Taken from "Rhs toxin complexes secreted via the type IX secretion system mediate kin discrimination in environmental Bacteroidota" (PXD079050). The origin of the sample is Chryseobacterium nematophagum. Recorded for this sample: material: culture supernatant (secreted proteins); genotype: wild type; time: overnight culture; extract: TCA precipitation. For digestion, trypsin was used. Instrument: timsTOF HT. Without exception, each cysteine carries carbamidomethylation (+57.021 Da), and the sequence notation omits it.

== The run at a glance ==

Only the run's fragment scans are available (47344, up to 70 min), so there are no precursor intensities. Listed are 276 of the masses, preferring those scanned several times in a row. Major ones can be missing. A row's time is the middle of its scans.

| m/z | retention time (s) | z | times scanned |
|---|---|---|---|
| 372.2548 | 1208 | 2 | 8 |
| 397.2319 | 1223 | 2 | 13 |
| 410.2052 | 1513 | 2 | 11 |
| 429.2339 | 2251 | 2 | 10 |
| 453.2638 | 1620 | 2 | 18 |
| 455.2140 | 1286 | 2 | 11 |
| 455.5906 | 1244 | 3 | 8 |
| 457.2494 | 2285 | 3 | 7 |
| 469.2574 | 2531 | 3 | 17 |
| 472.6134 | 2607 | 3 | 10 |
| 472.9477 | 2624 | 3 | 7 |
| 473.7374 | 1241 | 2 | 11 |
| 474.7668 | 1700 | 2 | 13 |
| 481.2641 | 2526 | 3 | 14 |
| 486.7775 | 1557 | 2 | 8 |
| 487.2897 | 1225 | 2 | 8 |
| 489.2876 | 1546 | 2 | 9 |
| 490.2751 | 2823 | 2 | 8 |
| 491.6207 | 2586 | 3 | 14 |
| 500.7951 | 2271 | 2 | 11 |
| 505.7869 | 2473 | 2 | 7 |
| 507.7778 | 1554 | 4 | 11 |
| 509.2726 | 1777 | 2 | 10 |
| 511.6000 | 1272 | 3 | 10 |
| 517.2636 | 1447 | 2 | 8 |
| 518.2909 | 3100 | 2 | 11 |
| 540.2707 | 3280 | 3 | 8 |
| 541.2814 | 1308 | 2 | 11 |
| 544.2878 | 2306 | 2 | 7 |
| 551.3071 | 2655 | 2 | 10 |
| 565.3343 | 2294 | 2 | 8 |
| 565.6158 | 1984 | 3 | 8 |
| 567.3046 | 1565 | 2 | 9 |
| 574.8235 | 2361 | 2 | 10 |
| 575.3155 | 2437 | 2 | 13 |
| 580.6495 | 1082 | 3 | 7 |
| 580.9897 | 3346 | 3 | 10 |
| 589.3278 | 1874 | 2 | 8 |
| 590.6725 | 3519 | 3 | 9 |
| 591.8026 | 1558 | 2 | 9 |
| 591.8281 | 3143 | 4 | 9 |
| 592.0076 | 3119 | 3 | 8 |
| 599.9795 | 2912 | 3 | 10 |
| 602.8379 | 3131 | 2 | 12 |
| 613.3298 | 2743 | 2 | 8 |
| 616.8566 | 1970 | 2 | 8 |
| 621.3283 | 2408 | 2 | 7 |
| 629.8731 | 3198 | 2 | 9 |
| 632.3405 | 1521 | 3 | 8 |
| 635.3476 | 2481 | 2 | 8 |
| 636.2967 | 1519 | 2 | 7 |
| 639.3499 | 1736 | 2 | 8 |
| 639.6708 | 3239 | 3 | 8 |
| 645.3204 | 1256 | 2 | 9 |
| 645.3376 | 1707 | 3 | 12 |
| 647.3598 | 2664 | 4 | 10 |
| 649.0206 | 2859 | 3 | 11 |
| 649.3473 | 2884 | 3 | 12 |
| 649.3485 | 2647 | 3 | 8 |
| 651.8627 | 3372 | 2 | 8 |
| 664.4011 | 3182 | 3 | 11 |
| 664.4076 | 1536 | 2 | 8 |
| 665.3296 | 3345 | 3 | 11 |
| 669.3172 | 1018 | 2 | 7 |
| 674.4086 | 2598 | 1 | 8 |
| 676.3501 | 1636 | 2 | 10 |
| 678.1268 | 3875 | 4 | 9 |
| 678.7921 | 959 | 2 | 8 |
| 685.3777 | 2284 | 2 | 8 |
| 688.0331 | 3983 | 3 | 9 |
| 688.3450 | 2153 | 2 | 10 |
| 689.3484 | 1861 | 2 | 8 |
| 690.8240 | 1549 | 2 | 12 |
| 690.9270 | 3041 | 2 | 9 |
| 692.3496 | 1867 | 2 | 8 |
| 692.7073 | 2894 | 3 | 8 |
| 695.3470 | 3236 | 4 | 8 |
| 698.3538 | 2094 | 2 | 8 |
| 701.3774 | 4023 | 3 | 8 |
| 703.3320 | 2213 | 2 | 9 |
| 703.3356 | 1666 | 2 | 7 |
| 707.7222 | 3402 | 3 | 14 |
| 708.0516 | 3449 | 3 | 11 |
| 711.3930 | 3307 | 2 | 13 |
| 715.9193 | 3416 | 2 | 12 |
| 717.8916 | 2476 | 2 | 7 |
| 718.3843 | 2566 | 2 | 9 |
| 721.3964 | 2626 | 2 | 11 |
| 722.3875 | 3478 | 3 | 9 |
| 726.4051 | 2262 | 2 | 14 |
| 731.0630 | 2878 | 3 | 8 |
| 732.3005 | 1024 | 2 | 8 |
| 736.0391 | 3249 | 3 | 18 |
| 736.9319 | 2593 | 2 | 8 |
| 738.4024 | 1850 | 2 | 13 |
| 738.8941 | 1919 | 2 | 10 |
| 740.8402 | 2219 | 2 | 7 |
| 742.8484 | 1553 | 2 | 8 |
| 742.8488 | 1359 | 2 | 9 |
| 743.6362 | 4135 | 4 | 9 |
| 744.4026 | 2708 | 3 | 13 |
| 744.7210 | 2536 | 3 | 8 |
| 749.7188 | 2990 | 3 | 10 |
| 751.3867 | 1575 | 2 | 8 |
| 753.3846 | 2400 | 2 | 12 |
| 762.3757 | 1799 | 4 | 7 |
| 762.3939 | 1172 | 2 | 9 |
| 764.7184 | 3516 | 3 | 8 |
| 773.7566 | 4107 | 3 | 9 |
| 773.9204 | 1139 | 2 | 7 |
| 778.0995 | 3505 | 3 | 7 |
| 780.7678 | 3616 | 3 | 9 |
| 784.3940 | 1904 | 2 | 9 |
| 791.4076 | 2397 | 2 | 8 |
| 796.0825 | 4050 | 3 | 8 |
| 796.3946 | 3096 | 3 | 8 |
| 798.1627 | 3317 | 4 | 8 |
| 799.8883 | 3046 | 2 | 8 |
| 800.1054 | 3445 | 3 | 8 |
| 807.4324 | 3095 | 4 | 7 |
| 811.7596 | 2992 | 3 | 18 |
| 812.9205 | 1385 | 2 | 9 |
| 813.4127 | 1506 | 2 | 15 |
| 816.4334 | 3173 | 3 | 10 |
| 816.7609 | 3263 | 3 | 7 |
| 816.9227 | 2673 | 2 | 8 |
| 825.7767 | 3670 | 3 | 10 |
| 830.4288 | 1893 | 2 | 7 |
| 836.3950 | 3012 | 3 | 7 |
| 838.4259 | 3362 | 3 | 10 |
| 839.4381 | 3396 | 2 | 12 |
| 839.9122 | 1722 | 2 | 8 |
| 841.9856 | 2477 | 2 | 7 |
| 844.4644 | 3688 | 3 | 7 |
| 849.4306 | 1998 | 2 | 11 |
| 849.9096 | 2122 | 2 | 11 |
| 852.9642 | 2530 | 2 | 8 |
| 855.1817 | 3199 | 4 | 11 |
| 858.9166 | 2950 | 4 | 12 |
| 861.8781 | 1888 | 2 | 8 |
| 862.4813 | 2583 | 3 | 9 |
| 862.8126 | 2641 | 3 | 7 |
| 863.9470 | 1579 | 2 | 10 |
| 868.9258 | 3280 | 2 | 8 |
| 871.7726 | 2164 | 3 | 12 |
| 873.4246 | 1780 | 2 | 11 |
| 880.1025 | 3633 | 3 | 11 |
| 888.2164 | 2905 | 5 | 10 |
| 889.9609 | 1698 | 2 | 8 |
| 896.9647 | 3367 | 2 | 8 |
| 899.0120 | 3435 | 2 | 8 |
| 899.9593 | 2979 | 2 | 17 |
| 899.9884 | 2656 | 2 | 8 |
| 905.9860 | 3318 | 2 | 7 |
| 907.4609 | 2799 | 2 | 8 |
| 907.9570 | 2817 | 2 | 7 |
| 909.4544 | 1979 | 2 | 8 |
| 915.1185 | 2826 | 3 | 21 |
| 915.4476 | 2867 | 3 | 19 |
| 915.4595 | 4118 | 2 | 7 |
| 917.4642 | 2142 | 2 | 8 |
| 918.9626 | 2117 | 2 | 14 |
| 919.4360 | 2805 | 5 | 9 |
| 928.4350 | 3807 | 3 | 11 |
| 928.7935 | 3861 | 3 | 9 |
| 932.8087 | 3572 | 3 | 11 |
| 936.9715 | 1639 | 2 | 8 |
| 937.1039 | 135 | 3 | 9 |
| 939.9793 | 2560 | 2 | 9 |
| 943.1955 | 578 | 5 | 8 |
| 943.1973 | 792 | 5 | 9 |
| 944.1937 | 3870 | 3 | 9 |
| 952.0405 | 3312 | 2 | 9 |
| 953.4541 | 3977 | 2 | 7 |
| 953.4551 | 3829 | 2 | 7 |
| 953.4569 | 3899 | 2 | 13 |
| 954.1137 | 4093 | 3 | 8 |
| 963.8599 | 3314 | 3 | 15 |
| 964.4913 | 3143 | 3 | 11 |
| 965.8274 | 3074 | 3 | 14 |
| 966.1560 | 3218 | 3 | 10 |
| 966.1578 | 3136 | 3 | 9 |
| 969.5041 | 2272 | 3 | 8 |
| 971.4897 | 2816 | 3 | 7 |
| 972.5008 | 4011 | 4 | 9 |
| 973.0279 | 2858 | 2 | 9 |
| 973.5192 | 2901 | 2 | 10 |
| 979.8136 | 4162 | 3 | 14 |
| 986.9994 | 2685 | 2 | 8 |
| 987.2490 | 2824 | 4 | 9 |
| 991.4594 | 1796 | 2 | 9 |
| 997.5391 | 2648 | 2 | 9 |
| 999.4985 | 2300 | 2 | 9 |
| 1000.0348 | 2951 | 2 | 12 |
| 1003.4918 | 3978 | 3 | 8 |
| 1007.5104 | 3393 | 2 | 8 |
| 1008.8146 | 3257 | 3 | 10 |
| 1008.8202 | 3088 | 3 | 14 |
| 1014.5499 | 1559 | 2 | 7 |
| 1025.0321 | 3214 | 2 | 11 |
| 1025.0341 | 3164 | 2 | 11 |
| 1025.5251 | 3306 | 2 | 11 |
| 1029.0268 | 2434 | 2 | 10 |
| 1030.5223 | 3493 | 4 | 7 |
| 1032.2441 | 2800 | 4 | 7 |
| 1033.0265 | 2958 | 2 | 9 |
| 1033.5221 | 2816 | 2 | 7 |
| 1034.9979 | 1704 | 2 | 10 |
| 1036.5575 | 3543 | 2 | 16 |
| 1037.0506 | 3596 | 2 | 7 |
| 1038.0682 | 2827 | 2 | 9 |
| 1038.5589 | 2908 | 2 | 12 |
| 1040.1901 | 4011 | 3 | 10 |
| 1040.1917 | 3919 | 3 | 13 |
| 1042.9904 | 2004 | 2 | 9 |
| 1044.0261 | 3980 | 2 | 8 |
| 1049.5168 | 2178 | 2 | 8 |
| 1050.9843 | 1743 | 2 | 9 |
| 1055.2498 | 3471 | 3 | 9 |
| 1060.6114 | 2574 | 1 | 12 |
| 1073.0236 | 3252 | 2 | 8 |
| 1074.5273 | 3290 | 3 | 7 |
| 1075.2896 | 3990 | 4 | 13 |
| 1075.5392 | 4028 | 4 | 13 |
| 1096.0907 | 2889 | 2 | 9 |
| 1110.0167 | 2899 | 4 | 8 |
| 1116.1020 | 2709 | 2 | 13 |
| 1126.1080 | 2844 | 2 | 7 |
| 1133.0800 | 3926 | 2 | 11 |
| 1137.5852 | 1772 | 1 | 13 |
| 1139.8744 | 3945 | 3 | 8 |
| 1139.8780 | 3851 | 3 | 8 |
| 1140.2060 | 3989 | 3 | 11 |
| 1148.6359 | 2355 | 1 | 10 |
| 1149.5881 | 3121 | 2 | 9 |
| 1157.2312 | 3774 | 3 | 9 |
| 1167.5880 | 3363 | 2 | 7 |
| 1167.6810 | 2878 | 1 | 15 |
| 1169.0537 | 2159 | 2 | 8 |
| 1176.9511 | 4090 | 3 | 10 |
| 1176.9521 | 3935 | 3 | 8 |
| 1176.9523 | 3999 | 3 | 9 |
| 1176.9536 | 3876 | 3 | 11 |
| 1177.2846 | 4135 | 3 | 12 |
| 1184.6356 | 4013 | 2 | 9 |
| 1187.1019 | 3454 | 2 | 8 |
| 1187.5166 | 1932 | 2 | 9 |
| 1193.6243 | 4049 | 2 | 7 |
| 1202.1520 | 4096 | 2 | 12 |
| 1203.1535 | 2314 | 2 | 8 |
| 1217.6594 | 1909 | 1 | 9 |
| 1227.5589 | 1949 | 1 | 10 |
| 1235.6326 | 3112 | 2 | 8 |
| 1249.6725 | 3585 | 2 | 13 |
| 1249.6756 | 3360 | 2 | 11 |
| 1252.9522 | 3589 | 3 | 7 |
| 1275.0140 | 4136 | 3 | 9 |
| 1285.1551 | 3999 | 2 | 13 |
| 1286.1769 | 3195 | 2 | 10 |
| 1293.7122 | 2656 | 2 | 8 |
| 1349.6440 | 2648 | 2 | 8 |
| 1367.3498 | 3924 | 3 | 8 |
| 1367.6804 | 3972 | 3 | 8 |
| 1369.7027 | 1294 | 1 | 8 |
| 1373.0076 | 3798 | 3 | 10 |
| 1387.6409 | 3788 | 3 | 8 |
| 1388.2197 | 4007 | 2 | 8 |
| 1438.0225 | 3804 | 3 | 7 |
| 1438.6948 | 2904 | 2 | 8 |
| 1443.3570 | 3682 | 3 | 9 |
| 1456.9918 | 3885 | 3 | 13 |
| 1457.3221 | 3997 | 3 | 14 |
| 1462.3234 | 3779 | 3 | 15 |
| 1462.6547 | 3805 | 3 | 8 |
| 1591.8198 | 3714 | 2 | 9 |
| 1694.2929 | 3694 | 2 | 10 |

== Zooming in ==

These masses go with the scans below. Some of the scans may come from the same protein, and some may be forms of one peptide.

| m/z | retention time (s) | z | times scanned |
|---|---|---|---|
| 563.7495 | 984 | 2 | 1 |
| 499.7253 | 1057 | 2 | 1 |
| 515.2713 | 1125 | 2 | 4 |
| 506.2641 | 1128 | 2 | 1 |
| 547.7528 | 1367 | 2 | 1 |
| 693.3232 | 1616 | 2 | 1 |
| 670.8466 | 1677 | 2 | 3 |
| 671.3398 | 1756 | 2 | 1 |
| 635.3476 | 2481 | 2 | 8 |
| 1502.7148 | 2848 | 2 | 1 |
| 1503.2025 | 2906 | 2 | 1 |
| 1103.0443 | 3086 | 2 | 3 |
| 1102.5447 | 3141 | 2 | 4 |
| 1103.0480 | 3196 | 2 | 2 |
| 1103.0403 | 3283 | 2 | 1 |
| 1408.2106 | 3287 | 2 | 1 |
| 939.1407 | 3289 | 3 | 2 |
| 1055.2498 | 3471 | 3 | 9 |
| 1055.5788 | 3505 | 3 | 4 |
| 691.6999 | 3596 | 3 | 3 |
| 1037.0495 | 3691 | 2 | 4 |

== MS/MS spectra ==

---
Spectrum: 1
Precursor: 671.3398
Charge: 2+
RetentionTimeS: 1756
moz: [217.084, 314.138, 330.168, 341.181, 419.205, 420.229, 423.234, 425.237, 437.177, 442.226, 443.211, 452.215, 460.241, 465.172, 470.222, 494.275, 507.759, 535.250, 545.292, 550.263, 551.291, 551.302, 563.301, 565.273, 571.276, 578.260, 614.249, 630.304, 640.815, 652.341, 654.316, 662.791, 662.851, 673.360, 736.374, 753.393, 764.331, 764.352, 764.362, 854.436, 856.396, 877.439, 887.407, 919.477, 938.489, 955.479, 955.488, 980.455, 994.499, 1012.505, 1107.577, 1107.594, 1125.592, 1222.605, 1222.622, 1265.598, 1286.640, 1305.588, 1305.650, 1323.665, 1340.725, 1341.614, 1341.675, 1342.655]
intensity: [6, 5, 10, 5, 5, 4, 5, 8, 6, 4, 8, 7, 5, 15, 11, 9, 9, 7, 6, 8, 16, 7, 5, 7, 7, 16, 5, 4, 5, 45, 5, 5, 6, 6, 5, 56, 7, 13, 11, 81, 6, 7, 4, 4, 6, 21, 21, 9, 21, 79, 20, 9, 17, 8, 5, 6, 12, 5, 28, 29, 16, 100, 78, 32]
Sequence: TN[Deamidated]LGTTTTGATFR
Est. probability: 90%
From: T9SS C-terminal target domain-containing protein (D1632_17445, A0A3M7L9E5)
Peak annotations:
b2	217.08
b3	330.17
y8-NH3 2+	419.21
y3	423.23
b5-H2O	470.22
y4	494.28
y5	551.29
y11 2+	563.30
b6-H2O	571.28
y6	652.34
y7-NH3	736.37
y7	753.39
y8	854.44
y9	955.49
y10-H2O	994.50
y10	1012.51
y11-H2O	1107.58
y11	1125.59
y12-H2O	1222.61
parent	1341.68

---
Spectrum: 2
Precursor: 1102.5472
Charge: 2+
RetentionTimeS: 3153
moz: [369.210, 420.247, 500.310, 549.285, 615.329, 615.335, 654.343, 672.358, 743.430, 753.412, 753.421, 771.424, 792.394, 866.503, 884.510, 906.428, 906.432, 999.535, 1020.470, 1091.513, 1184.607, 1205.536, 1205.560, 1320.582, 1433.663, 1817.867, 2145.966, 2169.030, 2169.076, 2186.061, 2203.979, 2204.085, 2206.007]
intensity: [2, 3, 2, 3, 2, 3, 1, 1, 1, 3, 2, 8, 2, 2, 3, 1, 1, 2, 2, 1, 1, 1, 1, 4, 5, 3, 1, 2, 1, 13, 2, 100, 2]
Sequence: LSSVLDGVLDNANNGWESVSK
Est. probability: 99%
From: T9SS C-terminal target domain-containing protein (D1632_17445, A0A3M7L9E5)
Peak annotations:
b4-H2O	369.21
y4	420.25
b5	500.31
y5	549.29
b6	615.34
b7-H2O	654.34
b7	672.36
a8	743.43
b8-H2O	753.41
b8	771.42
y7	792.39
b9-H2O	866.50
b9	884.51
y8	906.43
b10	999.54
y9	1020.47
y10	1091.51
b12	1184.61
y11	1205.56
y12	1320.58
y13	1433.66
y17	1817.87
parent	2204.09

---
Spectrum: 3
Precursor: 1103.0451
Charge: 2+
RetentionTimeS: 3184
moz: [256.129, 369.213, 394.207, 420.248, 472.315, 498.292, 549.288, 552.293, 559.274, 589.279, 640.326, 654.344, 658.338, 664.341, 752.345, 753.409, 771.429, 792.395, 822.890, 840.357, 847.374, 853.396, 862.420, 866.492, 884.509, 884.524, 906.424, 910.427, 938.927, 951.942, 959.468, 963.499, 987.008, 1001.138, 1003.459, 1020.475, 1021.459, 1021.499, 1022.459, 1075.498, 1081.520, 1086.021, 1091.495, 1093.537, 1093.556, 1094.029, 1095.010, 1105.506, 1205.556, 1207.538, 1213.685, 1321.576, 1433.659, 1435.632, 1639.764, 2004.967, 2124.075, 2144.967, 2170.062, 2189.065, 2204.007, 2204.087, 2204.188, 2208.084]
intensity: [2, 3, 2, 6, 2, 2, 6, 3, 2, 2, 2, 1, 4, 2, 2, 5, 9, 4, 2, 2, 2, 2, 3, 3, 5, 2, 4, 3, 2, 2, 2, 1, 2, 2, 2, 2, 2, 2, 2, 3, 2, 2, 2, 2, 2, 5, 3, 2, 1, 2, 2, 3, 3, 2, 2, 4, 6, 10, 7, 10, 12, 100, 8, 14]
Sequence: LSSVLDGVLDN[Deamidated]ANNGWESVSK
Est. probability: 40%
Not ruled out: LSSVLDGVLDNANN[Deamidated]GWESVSK (20%); LSSVLDGVLDNAN[Deamidated]NGWESVSK (15%); LSSVLDGVLDNANNGWESVSK selected as M+1 (5%)
From: T9SS C-terminal target domain-containing protein (D1632_17445, A0A3M7L9E5), if the peptide is right
Peak annotations for the leading candidate:
b4-H2O	369.21
y4	420.25
y5	549.29
b7-H2O	654.34
b8-H2O	753.41
b8	771.43
y7	792.40
y16 2+	853.40
b9-H2O	866.49
b9	884.51
y8	906.42
y18 2+	959.47
y9-NH3	1003.46
y9	1020.48
y10	1091.50
parent-H2O 2+	1094.03
y12	1321.58
b16-NH3	1639.76
y19	2004.97

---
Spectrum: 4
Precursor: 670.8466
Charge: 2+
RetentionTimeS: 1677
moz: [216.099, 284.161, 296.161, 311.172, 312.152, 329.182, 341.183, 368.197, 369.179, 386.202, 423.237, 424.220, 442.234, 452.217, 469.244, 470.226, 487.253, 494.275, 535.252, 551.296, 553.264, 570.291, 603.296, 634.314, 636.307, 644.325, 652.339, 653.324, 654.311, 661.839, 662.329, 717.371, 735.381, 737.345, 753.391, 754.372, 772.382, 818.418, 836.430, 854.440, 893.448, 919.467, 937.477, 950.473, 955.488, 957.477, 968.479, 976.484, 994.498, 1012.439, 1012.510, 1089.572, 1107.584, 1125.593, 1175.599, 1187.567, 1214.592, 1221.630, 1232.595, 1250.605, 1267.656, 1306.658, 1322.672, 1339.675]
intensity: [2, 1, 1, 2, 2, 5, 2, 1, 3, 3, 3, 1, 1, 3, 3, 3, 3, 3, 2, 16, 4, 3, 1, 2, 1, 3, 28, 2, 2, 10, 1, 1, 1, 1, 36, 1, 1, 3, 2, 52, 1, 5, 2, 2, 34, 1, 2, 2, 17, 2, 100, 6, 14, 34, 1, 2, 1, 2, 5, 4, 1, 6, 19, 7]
Against scan 1, this peptide measures about 0.99 Da lighter. Shared peaks include scan 1's y4, y5, y6, y7, y8, y9, y10 and y11. Moved by the same mass: that scan's b2 to 216.10, b3 to 329.18.
Sequence: TNLGTTTTGATFR
Est. probability: 99%
From: T9SS C-terminal target domain-containing protein (D1632_17445, A0A3M7L9E5)
Peak annotations:
b2	216.10
b3-H2O	311.17
b3	329.18
b4-H2O	368.20
b4-NH3	369.18
b4	386.20
y3	423.24
b5-H2O	469.24
b5-NH3	470.23
b5	487.25
y4	494.28
y5	551.30
b6-H2O	570.29
y6	652.34
parent-H2O 2+	661.84
parent-NH3 2+	662.33
y7-H2O	735.38
y7	753.39
b8-H2O	772.38
y8-H2O	836.43
y8	854.44
y9-H2O	937.48
y9	955.49
y10-H2O	994.50
y10	1012.51
y11-H2O	1107.58
y11	1125.59
y12-H2O	1221.63

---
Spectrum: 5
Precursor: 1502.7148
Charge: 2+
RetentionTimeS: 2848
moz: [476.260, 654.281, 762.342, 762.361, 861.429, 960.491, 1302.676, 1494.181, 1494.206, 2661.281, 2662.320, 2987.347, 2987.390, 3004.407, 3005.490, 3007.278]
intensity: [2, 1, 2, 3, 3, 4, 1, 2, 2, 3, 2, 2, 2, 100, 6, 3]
Sequence: DNNPNVAQQETQYAEQTIVVGNDGPFR
Est. probability: 90%
From: T9SS C-terminal target domain-containing protein (D1632_17445, A0A3M7L9E5)
Peak annotations:
y4	476.26
b6	654.28
y8	861.43
y9	960.49
y12	1302.68
parent-NH3 2+	1494.18
y24	2661.28
parent	3004.41

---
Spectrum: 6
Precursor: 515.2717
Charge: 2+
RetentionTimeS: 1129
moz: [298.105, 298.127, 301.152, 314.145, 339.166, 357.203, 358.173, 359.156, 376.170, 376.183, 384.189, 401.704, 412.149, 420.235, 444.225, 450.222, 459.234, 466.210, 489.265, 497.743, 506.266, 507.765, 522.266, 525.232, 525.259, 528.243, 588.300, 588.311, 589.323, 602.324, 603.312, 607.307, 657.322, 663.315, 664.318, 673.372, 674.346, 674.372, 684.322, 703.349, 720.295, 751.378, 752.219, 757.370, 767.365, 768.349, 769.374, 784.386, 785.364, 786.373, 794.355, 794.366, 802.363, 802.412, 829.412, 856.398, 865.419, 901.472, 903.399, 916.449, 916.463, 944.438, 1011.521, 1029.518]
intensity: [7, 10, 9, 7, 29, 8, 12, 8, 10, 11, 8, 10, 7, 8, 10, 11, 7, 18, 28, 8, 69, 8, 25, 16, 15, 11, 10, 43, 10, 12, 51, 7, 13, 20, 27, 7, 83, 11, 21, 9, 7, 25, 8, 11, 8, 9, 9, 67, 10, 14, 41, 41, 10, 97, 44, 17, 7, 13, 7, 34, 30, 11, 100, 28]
Sequence: QVQANLNN[Deamidated]K
Est. probability: 65%
Not ruled out: QVQANLN[Deamidated]NK (35%)
From: T9SS C-terminal target domain-containing protein (D1632_17445, A0A3M7L9E5)
Peak annotations for the leading candidate:
internal-QAN	314.15
b3-NH3	339.17
y3-H2O	358.17
y3-NH3	359.16
y3	376.18
y7 2+	401.70
y4	489.27
parent-H2O 2+	506.27
y5	603.31
y6-NH3	657.32
y6	674.35
b7-NH3	751.38
y7	802.41
b8-H2O	865.42
y8	901.47

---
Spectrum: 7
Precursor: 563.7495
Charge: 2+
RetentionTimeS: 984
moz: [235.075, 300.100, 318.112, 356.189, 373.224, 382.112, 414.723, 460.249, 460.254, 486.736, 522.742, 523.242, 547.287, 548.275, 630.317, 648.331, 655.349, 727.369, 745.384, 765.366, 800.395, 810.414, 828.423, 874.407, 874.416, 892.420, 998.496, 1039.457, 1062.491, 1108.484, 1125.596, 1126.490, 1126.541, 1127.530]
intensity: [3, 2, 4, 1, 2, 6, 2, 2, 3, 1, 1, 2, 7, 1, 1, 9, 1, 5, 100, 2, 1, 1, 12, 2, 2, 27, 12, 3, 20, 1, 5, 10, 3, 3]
Sequence: SM[Oxidation]M[Oxidation]PTSSPTR
Est. probability: 99%
From: T9SS C-terminal target domain-containing protein (D1632_17445, A0A3M7L9E5)
Peak annotations:
b2	235.08
b3-CH4SO	318.11
y3-NH3	356.19
y3	373.22
b3	382.11
y4	460.25
y5	547.29
y6-H2O	630.32
y6	648.33
y7-H2O	727.37
y7	745.38
y8-CH4SO	828.42
y8-H2O	874.41
y8	892.42
y9	1039.46
parent	1126.49

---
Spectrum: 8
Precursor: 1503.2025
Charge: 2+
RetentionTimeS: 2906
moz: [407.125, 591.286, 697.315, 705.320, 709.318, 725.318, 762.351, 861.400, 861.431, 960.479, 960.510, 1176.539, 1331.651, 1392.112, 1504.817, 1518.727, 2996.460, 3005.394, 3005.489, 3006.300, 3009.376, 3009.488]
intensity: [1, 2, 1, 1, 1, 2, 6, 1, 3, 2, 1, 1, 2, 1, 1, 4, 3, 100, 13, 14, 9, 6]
Sequence: DNNPNVAQQ[Deamidated]ETQYAEQTIVVGNDGPFR
Est. probability: 20%
Not ruled out: DNNPNVAQQETQ[Deamidated]YAEQTIVVGNDGPFR (20%); DNNPNVAQ[Deamidated]QETQYAEQTIVVGNDGPFR (20%); DNNPNVAQQETQYAEQ[Deamidated]TIVVGNDGPFR (20%)
From: T9SS C-terminal target domain-containing protein (D1632_17445, A0A3M7L9E5), if the peptide is right
Peak annotations for the leading candidate:
y5	591.29
y6	705.32
b7	725.32
y7	762.35
y8	861.43
y9	960.48
y21 2+	1176.54
y24 2+	1331.65

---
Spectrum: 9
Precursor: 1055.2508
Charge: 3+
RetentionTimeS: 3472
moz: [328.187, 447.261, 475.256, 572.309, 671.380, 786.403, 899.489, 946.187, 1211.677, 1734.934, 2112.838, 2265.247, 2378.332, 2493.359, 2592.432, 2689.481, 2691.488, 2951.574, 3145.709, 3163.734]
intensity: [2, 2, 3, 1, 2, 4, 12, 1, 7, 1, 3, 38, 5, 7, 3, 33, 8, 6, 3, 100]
Sequence: VLDFPVDLPTGPITSTVTVPSTAVENKPLR
Est. probability: 90%
From: T9SS C-terminal target domain-containing protein (D1632_17445, A0A3M7L9E5)
Peak annotations:
b3	328.19
a4	447.26
b4	475.26
b5	572.31
b6	671.38
b7	786.40
b8	899.49
y27 3+	946.19
y11	1211.68
b17-H2O	1734.93
y22	2265.25
y23	2378.33
y24	2493.36
y25	2592.43
y26	2689.48
y28	2951.57
parent	3163.73

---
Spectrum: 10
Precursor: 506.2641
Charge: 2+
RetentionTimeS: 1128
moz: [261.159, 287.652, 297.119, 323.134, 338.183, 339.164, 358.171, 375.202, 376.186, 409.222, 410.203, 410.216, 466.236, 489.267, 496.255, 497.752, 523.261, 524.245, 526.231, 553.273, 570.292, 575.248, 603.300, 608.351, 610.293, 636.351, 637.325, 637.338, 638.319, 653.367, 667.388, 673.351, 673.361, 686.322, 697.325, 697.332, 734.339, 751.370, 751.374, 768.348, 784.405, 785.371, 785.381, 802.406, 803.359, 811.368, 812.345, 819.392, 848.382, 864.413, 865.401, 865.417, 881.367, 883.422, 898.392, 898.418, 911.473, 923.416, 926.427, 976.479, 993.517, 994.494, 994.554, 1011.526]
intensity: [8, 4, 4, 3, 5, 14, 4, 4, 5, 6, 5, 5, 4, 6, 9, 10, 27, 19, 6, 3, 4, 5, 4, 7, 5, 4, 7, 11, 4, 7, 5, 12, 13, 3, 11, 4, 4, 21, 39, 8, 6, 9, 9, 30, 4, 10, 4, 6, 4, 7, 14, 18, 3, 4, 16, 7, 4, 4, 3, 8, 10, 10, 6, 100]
Sequence: [Gln->pyro-Glu]-QVQANLNNK
Est. probability: 99%
From: T9SS C-terminal target domain-containing protein (D1632_17445, A0A3M7L9E5)
Peak annotations:
y2	261.16
b3	339.16
y3-NH3	358.17
y3	375.20
b4	410.20
parent-NH3 2+	497.75
b5	524.25
b6	637.33
y6	673.36
b7-NH3	734.34
b7	751.37
y7-NH3	784.41
b8-NH3	848.38
b8	865.42
parent	1011.53

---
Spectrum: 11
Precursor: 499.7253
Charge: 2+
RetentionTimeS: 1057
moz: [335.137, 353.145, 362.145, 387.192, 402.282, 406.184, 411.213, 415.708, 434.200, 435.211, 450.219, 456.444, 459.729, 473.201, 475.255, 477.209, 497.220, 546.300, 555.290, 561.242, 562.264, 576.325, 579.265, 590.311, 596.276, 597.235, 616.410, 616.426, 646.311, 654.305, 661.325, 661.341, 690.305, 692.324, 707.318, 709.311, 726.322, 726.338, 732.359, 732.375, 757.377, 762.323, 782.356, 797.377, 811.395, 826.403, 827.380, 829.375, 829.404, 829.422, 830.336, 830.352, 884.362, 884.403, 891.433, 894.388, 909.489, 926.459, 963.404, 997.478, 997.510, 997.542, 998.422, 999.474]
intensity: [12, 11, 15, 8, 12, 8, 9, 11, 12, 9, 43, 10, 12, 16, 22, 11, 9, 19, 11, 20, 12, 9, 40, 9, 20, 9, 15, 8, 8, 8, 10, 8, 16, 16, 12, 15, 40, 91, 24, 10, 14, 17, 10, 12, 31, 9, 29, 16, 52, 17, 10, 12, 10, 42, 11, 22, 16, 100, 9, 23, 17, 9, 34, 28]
Sequence: NGTFESSEK
Est. probability: 99%
From: T9SS C-terminal target domain-containing protein (D1632_17445, A0A3M7L9E5)
Peak annotations:
y4	450.22
y5	579.27
y6-NH3	709.31
y6	726.34
y7	827.38
y8	884.40

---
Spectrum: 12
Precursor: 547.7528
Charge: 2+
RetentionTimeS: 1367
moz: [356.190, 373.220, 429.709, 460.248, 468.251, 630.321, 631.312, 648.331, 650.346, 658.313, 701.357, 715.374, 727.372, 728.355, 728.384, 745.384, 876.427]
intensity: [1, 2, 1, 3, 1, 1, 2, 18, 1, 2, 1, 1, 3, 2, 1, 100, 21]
Compared with scan 7, this peptide measures about 31.99 Da lighter. The peaks in common include scan 7's y3, y4, y6 and y7.
Sequence: SMMPTSSPTR
Est. probability: 99%
From: T9SS C-terminal target domain-containing protein (D1632_17445, A0A3M7L9E5)
Peak annotations:
y3-NH3	356.19
y3	373.22
y8-H2O 2+	429.71
y4	460.25
y6-H2O	630.32
y6	648.33
y7-H2O	727.37
y7-NH3	728.36
y7	745.38
y8	876.43

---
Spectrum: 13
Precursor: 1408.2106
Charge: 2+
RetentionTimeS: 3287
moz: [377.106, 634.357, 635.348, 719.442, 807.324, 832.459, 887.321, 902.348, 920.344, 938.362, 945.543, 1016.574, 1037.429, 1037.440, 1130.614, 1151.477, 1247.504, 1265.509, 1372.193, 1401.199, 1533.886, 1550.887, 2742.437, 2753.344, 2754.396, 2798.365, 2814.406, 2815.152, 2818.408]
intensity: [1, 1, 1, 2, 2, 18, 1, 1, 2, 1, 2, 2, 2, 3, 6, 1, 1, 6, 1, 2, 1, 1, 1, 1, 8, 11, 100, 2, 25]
Sequence: TCDVETTMVNNPPLINALPTYNIPK
Est. probability: 90%
From: T9SS C-terminal target domain-containing protein (D1632_17445, A0A3M7L9E5)
Peak annotations:
b3	377.11
y5	634.36
b7	807.32
y7	832.46
b8-H2O	920.34
b8	938.36
y8	945.54
y9	1016.57
b9	1037.43
y10	1130.61
b10	1151.48
b11-H2O	1247.50
b11	1265.51
y14-NH3	1533.89
y14	1550.89

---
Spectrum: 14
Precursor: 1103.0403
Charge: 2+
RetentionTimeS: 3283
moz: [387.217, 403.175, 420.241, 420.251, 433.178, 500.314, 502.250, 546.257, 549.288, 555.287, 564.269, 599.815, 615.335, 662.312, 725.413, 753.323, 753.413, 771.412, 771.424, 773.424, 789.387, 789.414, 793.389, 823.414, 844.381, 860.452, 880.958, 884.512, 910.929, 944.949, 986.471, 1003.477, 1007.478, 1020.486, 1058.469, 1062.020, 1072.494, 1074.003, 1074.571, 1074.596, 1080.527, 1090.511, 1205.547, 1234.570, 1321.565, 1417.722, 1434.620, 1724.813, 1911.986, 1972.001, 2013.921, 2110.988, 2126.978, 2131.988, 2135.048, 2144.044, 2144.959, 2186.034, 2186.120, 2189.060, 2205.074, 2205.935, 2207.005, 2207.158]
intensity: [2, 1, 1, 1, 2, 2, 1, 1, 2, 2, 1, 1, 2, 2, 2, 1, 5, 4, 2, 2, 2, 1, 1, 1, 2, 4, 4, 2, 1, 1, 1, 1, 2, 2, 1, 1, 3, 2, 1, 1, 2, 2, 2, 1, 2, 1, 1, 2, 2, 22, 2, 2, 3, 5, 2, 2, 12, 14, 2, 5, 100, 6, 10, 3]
Sequence: LSSVLDGVLDN[Deamidated]ANNGWESVSK
Est. probability: 40%
Not ruled out: LSSVLDGVLDNANN[Deamidated]GWESVSK (30%); LSSVLDGVLDNAN[Deamidated]NGWESVSK (5%)
From: T9SS C-terminal target domain-containing protein (D1632_17445, A0A3M7L9E5), if the peptide is right
Peak annotations for the leading candidate:
b4	387.22
y4	420.24
b5	500.31
y10 2+	546.26
y5	549.29
b6	615.34
b8-H2O	753.41
b8	771.42
y16-H2O 2+	844.38
b9	884.51
y9	1020.49
y12	1321.57
parent	2205.07

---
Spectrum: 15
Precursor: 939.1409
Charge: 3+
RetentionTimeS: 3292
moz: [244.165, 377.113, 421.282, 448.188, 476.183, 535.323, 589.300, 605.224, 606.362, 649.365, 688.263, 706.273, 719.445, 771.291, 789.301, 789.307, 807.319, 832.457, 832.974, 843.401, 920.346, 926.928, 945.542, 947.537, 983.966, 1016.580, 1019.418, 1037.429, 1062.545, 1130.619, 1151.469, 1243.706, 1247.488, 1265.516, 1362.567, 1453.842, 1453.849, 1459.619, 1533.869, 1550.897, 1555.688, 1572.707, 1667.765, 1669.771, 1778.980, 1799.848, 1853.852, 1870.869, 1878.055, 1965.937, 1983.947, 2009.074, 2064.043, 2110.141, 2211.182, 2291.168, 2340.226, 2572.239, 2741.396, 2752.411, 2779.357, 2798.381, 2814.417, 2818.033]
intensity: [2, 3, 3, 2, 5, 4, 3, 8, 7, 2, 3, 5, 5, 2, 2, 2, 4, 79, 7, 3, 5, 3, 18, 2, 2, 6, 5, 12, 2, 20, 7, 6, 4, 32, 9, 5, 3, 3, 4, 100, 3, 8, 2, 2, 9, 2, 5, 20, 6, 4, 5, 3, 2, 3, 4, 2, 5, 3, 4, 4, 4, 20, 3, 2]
The same neutral mass as scan 13, at another charge and at about the same time. The peaks in common include scan 13's b9, b10, b11, y7, y8, y9, y10 and y14.
Sequence: TCDVETTMVNNPPLINALPTYNIPK
Est. probability: 99%
From: T9SS C-terminal target domain-containing protein (D1632_17445, A0A3M7L9E5)
Peak annotations:
y2	244.17
b3	377.11
internal-PPLI	421.28
a4	448.19
b4	476.18
internal-PPLIN	535.32
internal-PTYNI	589.30
b5	605.22
internal-PPLINA	606.36
b6-H2O	688.26
b6	706.27
b7-H2O	789.31
b7	807.32
y7	832.46
y15 2+	832.97
b8-H2O	920.35
y8	945.54
y9	1016.58
b9-H2O	1019.42
b9	1037.43
y10	1130.62
b10	1151.47
y11	1243.71
b11	1265.52
b12	1362.57
y13	1453.84
b13	1459.62
y14-NH3	1533.87
y14	1550.90
b14-NH3	1555.69
b14	1572.71
b15-H2O	1667.77
y16	1778.98
b16	1799.85
b17-NH3	1853.85
b17	1870.87
y17	1878.06
b18-H2O	1965.94
b18	1983.95
y18	2009.07
y19	2110.14
y20	2211.18
y21	2340.23
b23	2572.24

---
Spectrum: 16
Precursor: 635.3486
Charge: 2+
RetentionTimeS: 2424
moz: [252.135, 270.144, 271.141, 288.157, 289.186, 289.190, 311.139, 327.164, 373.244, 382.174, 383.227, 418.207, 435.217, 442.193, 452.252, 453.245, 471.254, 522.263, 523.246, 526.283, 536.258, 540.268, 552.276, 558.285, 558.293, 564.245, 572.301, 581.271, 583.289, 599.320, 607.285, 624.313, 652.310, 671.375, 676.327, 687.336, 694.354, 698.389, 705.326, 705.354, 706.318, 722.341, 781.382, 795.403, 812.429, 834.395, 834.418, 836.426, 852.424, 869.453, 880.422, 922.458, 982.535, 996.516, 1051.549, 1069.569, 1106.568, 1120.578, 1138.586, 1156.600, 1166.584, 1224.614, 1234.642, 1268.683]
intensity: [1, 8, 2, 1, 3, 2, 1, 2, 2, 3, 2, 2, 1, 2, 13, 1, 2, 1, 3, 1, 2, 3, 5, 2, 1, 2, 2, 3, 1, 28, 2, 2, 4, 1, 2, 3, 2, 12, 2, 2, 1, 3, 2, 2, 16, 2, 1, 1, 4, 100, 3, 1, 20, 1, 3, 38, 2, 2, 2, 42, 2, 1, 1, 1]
Sequence: ISSIGNVFYAAK
Est. probability: 99%
From: T9SS C-terminal target domain-containing protein (D1632_17445, A0A3M7L9E5)
Peak annotations:
b3-H2O	270.14
internal-GNV	271.14
b3	288.16
y3	289.19
internal-FY	311.14
internal-FYA	382.17
b4-H2O	383.23
internal-GNVF	418.21
y4	452.25
y10-H2O 2+	526.28
b6	572.30
y5	599.32
b7	671.38
y6	698.39
y7-NH3	795.40
y7	812.43
y8-NH3	852.42
y8	869.45
y9	982.54
y10-H2O	1051.55
y10	1069.57
y11-H2O	1138.59
y11	1156.60

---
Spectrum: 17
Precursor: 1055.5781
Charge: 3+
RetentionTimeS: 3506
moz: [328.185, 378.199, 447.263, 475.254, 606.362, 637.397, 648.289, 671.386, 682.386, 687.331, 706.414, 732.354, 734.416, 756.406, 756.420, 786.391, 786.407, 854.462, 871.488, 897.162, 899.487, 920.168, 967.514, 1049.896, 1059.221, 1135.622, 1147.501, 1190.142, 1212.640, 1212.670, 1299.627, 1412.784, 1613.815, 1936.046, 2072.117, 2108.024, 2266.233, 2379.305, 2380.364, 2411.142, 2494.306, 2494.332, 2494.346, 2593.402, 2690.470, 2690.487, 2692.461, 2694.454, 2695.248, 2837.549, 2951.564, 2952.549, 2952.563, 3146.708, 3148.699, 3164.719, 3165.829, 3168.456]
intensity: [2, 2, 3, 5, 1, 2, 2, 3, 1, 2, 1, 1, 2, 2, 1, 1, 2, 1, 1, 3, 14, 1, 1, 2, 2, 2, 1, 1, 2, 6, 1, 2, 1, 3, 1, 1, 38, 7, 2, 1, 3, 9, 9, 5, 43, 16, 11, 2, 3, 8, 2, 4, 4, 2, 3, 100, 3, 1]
Against scan 9, this peptide measures about 0.98 Da heavier. The peaks in common include that scan's b3, b4, b6, b7 and b8. Moved by the same mass: scan 9's y11 to 1212.67, y22 to 2266.23, y23 to 2379.31, y24 to 2494.35, y25 to 2593.40.
Sequence: VLDFPVDLPTGPITSTVTVPSTAVEN[Deamidated]KPLR
Est. probability: 75%
From: T9SS C-terminal target domain-containing protein (D1632_17445, A0A3M7L9E5), if the peptide is right
Peak annotations:
b3	328.19
a4	447.26
b4	475.25
b6	671.39
y14 2+	756.42
b7	786.41
a8	871.49
b8	899.49
parent-NH3 3+	1049.90
y23 2+	1190.14
y11	1212.67
y13	1412.78
y22	2266.23
y23	2379.31
y24	2494.35
y25	2593.40
y26	2690.47
y27	2837.55
y28	2952.56
parent	3164.72

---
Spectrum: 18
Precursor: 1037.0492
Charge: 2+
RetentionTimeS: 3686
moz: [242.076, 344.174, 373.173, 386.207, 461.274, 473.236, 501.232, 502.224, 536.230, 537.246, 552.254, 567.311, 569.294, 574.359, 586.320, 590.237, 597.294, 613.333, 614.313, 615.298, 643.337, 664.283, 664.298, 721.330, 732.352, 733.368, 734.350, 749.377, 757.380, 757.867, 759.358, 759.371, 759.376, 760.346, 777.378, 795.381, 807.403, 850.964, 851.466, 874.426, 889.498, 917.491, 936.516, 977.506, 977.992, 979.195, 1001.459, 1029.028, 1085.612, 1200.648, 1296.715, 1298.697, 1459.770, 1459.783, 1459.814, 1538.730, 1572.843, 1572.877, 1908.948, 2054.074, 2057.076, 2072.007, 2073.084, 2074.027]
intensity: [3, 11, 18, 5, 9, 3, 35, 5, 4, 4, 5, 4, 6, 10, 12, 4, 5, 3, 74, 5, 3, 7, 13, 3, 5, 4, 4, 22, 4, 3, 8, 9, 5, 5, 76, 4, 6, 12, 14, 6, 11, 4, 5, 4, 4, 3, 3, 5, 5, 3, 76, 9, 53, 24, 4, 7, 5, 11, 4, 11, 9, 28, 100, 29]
Sequence: N[Deamidated]SGIQIYPNPVSDILNVTK
Est. probability: 95%
From: T9SS C-terminal target domain-containing protein (D1632_17445, A0A3M7L9E5)
Peak annotations:
b3-H2O	242.08
b4	373.17
y4	461.27
a5	473.24
b5	501.23
y5	574.36
a6	586.32
b6-NH3	597.29
b6	614.31
b7-H2O	759.37
b7-NH3	760.35
b7	777.38
y15 2+	850.96
y15 2+ isotope	851.47
b8	874.43
y8	889.50
y10	1085.61
y12	1296.72
y13	1459.78
y14	1572.88
b18-H2O	1908.95
parent	2073.08

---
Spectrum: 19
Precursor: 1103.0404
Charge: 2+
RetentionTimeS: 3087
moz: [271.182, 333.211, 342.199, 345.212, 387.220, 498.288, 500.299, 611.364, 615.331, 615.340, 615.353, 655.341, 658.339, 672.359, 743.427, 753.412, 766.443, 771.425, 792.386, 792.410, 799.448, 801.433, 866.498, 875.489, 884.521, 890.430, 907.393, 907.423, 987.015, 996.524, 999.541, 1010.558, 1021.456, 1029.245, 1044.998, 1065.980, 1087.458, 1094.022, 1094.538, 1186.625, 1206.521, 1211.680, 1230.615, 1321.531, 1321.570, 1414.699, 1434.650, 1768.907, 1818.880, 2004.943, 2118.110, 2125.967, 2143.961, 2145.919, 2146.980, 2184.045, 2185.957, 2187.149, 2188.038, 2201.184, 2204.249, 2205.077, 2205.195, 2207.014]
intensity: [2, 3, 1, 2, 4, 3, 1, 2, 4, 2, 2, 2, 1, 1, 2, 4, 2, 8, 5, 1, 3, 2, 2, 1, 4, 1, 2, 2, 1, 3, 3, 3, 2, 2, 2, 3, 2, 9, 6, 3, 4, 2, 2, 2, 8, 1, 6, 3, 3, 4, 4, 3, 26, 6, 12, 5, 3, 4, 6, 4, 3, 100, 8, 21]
Compared with scan 2, this peptide measures about 0.99 Da heavier. Shared peaks include scan 2's b5, b6, b7, b8, b9, b10 and y7. Shifted by that mass: that scan's y8 to 907.42, y9 to 1021.46, y11 to 1206.52, y12 to 1321.57, y13 to 1434.65.
Sequence: LSSVLDGVLDNANN[Deamidated]GWESVSK
Est. probability: 98%
From: T9SS C-terminal target domain-containing protein (D1632_17445, A0A3M7L9E5)
Peak annotations:
y3	333.21
b4	387.22
b5	500.30
b6	615.33
b7	672.36
a8	743.43
b8-H2O	753.41
b8	771.43
y7	792.39
b9-H2O	866.50
b9	884.52
y8	907.42
b10	999.54
y9	1021.46
parent-H2O 2+	1094.02
parent-NH3 2+	1094.54
y11	1206.52
y12	1321.57
y13	1434.65
y17	1818.88
y19	2004.94
parent	2205.08

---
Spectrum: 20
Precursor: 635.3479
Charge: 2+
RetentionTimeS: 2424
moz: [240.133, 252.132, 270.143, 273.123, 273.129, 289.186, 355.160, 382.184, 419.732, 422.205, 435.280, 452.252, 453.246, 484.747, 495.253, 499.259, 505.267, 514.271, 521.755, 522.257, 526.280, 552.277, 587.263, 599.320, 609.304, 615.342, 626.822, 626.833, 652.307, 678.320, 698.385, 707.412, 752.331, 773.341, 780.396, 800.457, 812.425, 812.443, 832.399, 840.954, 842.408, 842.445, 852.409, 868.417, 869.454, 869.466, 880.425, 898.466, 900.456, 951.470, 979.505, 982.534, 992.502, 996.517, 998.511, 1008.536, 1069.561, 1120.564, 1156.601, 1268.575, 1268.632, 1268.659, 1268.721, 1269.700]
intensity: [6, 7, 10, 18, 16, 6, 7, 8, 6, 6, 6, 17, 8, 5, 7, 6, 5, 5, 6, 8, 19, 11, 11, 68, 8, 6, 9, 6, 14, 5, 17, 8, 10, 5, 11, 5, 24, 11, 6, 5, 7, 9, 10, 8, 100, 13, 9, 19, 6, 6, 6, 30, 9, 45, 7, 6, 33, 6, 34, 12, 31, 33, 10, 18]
The same precursor as scan 16 and at about the same time. The peaks in common include scan 16's y4, y5, y6, y7, y8, y9, y10 and y11.
Sequence: ISSIGNVFYAAK
Est. probability: 99%
From: T9SS C-terminal target domain-containing protein (D1632_17445, A0A3M7L9E5)
Peak annotations:
b3-H2O	270.14
y3	289.19
y4	452.25
y10-H2O 2+	526.28
y5	599.32
parent-NH3 2+	626.83
y6	698.39
y7	812.43
y8-NH3	852.41
y8	869.45
y9	982.53
y10	1069.56
y11	1156.60

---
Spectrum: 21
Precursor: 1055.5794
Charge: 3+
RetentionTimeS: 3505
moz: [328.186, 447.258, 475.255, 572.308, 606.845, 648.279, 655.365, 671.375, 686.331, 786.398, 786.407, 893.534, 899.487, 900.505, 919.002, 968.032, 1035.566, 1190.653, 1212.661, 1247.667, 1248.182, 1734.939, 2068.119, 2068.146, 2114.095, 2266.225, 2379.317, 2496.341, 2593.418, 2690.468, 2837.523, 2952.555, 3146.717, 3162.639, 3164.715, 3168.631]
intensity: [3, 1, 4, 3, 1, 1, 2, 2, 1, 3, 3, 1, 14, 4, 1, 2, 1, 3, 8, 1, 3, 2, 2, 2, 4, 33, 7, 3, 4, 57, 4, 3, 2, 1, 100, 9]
Relative to scan 9, this peptide measures about 0.99 Da heavier. The peaks in common include that scan's b3, b4, b5, b6, b7 and b8. Shifted by that mass: that scan's y11 to 1212.66, y22 to 2266.23, y23 to 2379.32, y25 to 2593.42, y26 to 2690.47.
Sequence: VLDFPVDLPTGPITSTVTVPSTAVEN[Deamidated]KPLR
Est. probability: 75%
From: T9SS C-terminal target domain-containing protein (D1632_17445, A0A3M7L9E5), if the peptide is right
Peak annotations:
b3	328.19
a4	447.26
b4	475.26
b5	572.31
b6	671.38
b7	786.41
b8	899.49
y11	1212.66
y24 2+	1247.67
b17-H2O	1734.94
y20	2068.12
y22	2266.23
y23	2379.32
y25	2593.42
y26	2690.47
y27	2837.52
y28	2952.56
parent	3164.72

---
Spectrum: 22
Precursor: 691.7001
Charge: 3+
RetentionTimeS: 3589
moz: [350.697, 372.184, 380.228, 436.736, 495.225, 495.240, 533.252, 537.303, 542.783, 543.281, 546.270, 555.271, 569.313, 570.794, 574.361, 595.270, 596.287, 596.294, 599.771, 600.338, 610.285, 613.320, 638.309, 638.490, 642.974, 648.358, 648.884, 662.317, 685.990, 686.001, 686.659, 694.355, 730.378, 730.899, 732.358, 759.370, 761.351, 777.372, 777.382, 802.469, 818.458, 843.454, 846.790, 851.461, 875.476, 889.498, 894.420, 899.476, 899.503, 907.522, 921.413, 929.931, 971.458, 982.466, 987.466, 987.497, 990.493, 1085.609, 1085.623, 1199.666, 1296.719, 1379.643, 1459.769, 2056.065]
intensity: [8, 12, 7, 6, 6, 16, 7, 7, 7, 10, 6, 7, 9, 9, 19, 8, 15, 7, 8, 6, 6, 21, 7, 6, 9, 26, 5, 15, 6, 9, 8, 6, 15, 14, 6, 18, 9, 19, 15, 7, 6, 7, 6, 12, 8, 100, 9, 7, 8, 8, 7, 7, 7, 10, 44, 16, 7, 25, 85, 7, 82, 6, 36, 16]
Same neutral mass as scan 18, at another charge, but 2 min earlier. A modification may sit on another residue here, which would move the fragments between the two sites. Recurring here: that scan's b7, y5, y8, y10, y12 and y13.
Sequence: NSGIQ[Deamidated]IYPNPVSDILNVTK
Est. probability: 75%
From: T9SS C-terminal target domain-containing protein (D1632_17445, A0A3M7L9E5), if the peptide is right
Peak annotations:
b4	372.18
y8-NH3 2+	436.74
y5	574.36
y11 2+	600.34
internal-PNPVSD	610.29
b7-H2O	759.37
b7	777.38
y7	802.47
y15 2+	851.46
y8	889.50
y16-NH3 2+	899.48
b9-NH3	971.46
y10	1085.62
y11	1199.67
y12	1296.72
y13	1459.77

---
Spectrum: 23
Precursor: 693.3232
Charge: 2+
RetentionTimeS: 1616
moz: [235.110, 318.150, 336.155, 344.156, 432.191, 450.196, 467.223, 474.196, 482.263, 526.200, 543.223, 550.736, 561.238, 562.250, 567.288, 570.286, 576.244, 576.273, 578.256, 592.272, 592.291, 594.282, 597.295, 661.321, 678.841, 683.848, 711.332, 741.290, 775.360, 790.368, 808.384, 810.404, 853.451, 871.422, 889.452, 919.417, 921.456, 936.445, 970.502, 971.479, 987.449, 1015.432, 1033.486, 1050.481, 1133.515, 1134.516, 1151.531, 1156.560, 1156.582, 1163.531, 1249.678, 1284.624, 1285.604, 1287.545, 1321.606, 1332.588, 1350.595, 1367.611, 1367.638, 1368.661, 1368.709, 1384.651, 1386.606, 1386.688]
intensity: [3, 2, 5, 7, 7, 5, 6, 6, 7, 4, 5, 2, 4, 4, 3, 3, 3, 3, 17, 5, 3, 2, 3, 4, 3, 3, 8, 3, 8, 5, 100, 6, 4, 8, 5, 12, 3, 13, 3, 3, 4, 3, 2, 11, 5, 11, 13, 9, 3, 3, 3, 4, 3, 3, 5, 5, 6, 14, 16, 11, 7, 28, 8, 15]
Sequence: SFTNQPNDFTSK
Est. probability: 99%
From: T9SS C-terminal target domain-containing protein (D1632_17445, A0A3M7L9E5)
Peak annotations:
b2	235.11
b3-H2O	318.15
b3	336.16
internal-TNQ	344.16
b4-H2O	432.19
b4	450.20
internal-PNDF	474.20
y4	482.26
b5-NH3	561.24
y10 2+	576.27
b5	578.26
y5	597.30
y6	711.33
y7-H2O	790.37
y7	808.38
y8-NH3	919.42
y8	936.45
y9	1050.48
y10-H2O	1133.52
y10-NH3	1134.52
y10	1151.53

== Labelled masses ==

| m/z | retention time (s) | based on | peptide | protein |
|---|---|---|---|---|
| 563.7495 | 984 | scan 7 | SM[Oxidation]M[Oxidation]PTSSPTR | T9SS C-terminal target domain-containing protein (A0A3M7L9E5) |
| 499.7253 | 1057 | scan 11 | NGTFESSEK | T9SS C-terminal target domain-containing protein (A0A3M7L9E5) |
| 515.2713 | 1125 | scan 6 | QVQANLNN[Deamidated]K (site uncertain) | T9SS C-terminal target domain-containing protein (A0A3M7L9E5) |
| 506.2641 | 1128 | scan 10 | [Gln->pyro-Glu]-QVQANLNNK | T9SS C-terminal target domain-containing protein (A0A3M7L9E5) |
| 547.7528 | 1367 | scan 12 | SMMPTSSPTR | T9SS C-terminal target domain-containing protein (A0A3M7L9E5) |
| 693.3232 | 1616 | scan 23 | SFTNQPNDFTSK | T9SS C-terminal target domain-containing protein (A0A3M7L9E5) |
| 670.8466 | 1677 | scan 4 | TNLGTTTTGATFR | T9SS C-terminal target domain-containing protein (A0A3M7L9E5) |
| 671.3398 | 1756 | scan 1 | TN[Deamidated]LGTTTTGATFR | T9SS C-terminal target domain-containing protein (A0A3M7L9E5) |
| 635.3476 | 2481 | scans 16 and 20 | ISSIGNVFYAAK | T9SS C-terminal target domain-containing protein (A0A3M7L9E5) |
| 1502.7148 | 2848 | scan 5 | DNNPNVAQQETQYAEQTIVVGNDGPFR | T9SS C-terminal target domain-containing protein (A0A3M7L9E5) |
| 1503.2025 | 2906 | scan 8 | DNNPNVAQQ[Deamidated]ETQYAEQTIVVGNDGPFR (only a guess) | T9SS C-terminal target domain-containing protein (A0A3M7L9E5), if the peptide is right |
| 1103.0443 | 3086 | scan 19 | LSSVLDGVLDNANN[Deamidated]GWESVSK | T9SS C-terminal target domain-containing protein (A0A3M7L9E5) |
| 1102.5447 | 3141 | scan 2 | LSSVLDGVLDNANNGWESVSK | T9SS C-terminal target domain-containing protein (A0A3M7L9E5) |
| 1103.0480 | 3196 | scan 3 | LSSVLDGVLDN[Deamidated]ANNGWESVSK (only a guess) | T9SS C-terminal target domain-containing protein (A0A3M7L9E5), if the peptide is right |
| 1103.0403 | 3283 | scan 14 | LSSVLDGVLDN[Deamidated]ANNGWESVSK (only a guess) | T9SS C-terminal target domain-containing protein (A0A3M7L9E5), if the peptide is right |
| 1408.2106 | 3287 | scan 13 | TCDVETTMVNNPPLINALPTYNIPK | T9SS C-terminal target domain-containing protein (A0A3M7L9E5) |
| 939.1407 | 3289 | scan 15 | TCDVETTMVNNPPLINALPTYNIPK | T9SS C-terminal target domain-containing protein (A0A3M7L9E5) |
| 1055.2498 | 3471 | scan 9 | VLDFPVDLPTGPITSTVTVPSTAVENKPLR | T9SS C-terminal target domain-containing protein (A0A3M7L9E5) |
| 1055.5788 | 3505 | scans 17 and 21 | VLDFPVDLPTGPITSTVTVPSTAVEN[Deamidated]KPLR (uncertain) | T9SS C-terminal target domain-containing protein (A0A3M7L9E5), if the peptide is right |
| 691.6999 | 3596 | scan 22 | NSGIQ[Deamidated]IYPNPVSDILNVTK (uncertain) | T9SS C-terminal target domain-containing protein (A0A3M7L9E5), if the peptide is right |
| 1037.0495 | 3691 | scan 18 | N[Deamidated]SGIQIYPNPVSDILNVTK | T9SS C-terminal target domain-containing protein (A0A3M7L9E5) |

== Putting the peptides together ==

- Scans 1, 2, 4, 5, 6, 7, 9, 10, 11, 12, 13, 15, 16, 18, 19, 20 and 23: 11 peptides of T9SS C-terminal target domain-containing protein (D1632_17445, A0A3M7L9E5). These scans cover residues 188-199, 412-445, 480-502, 507-527, 540-566, 641-652, 829-867 and 916-934 of its 990 residues. Scans 3, 8, 14, 17, 21 and 22 may belong here too.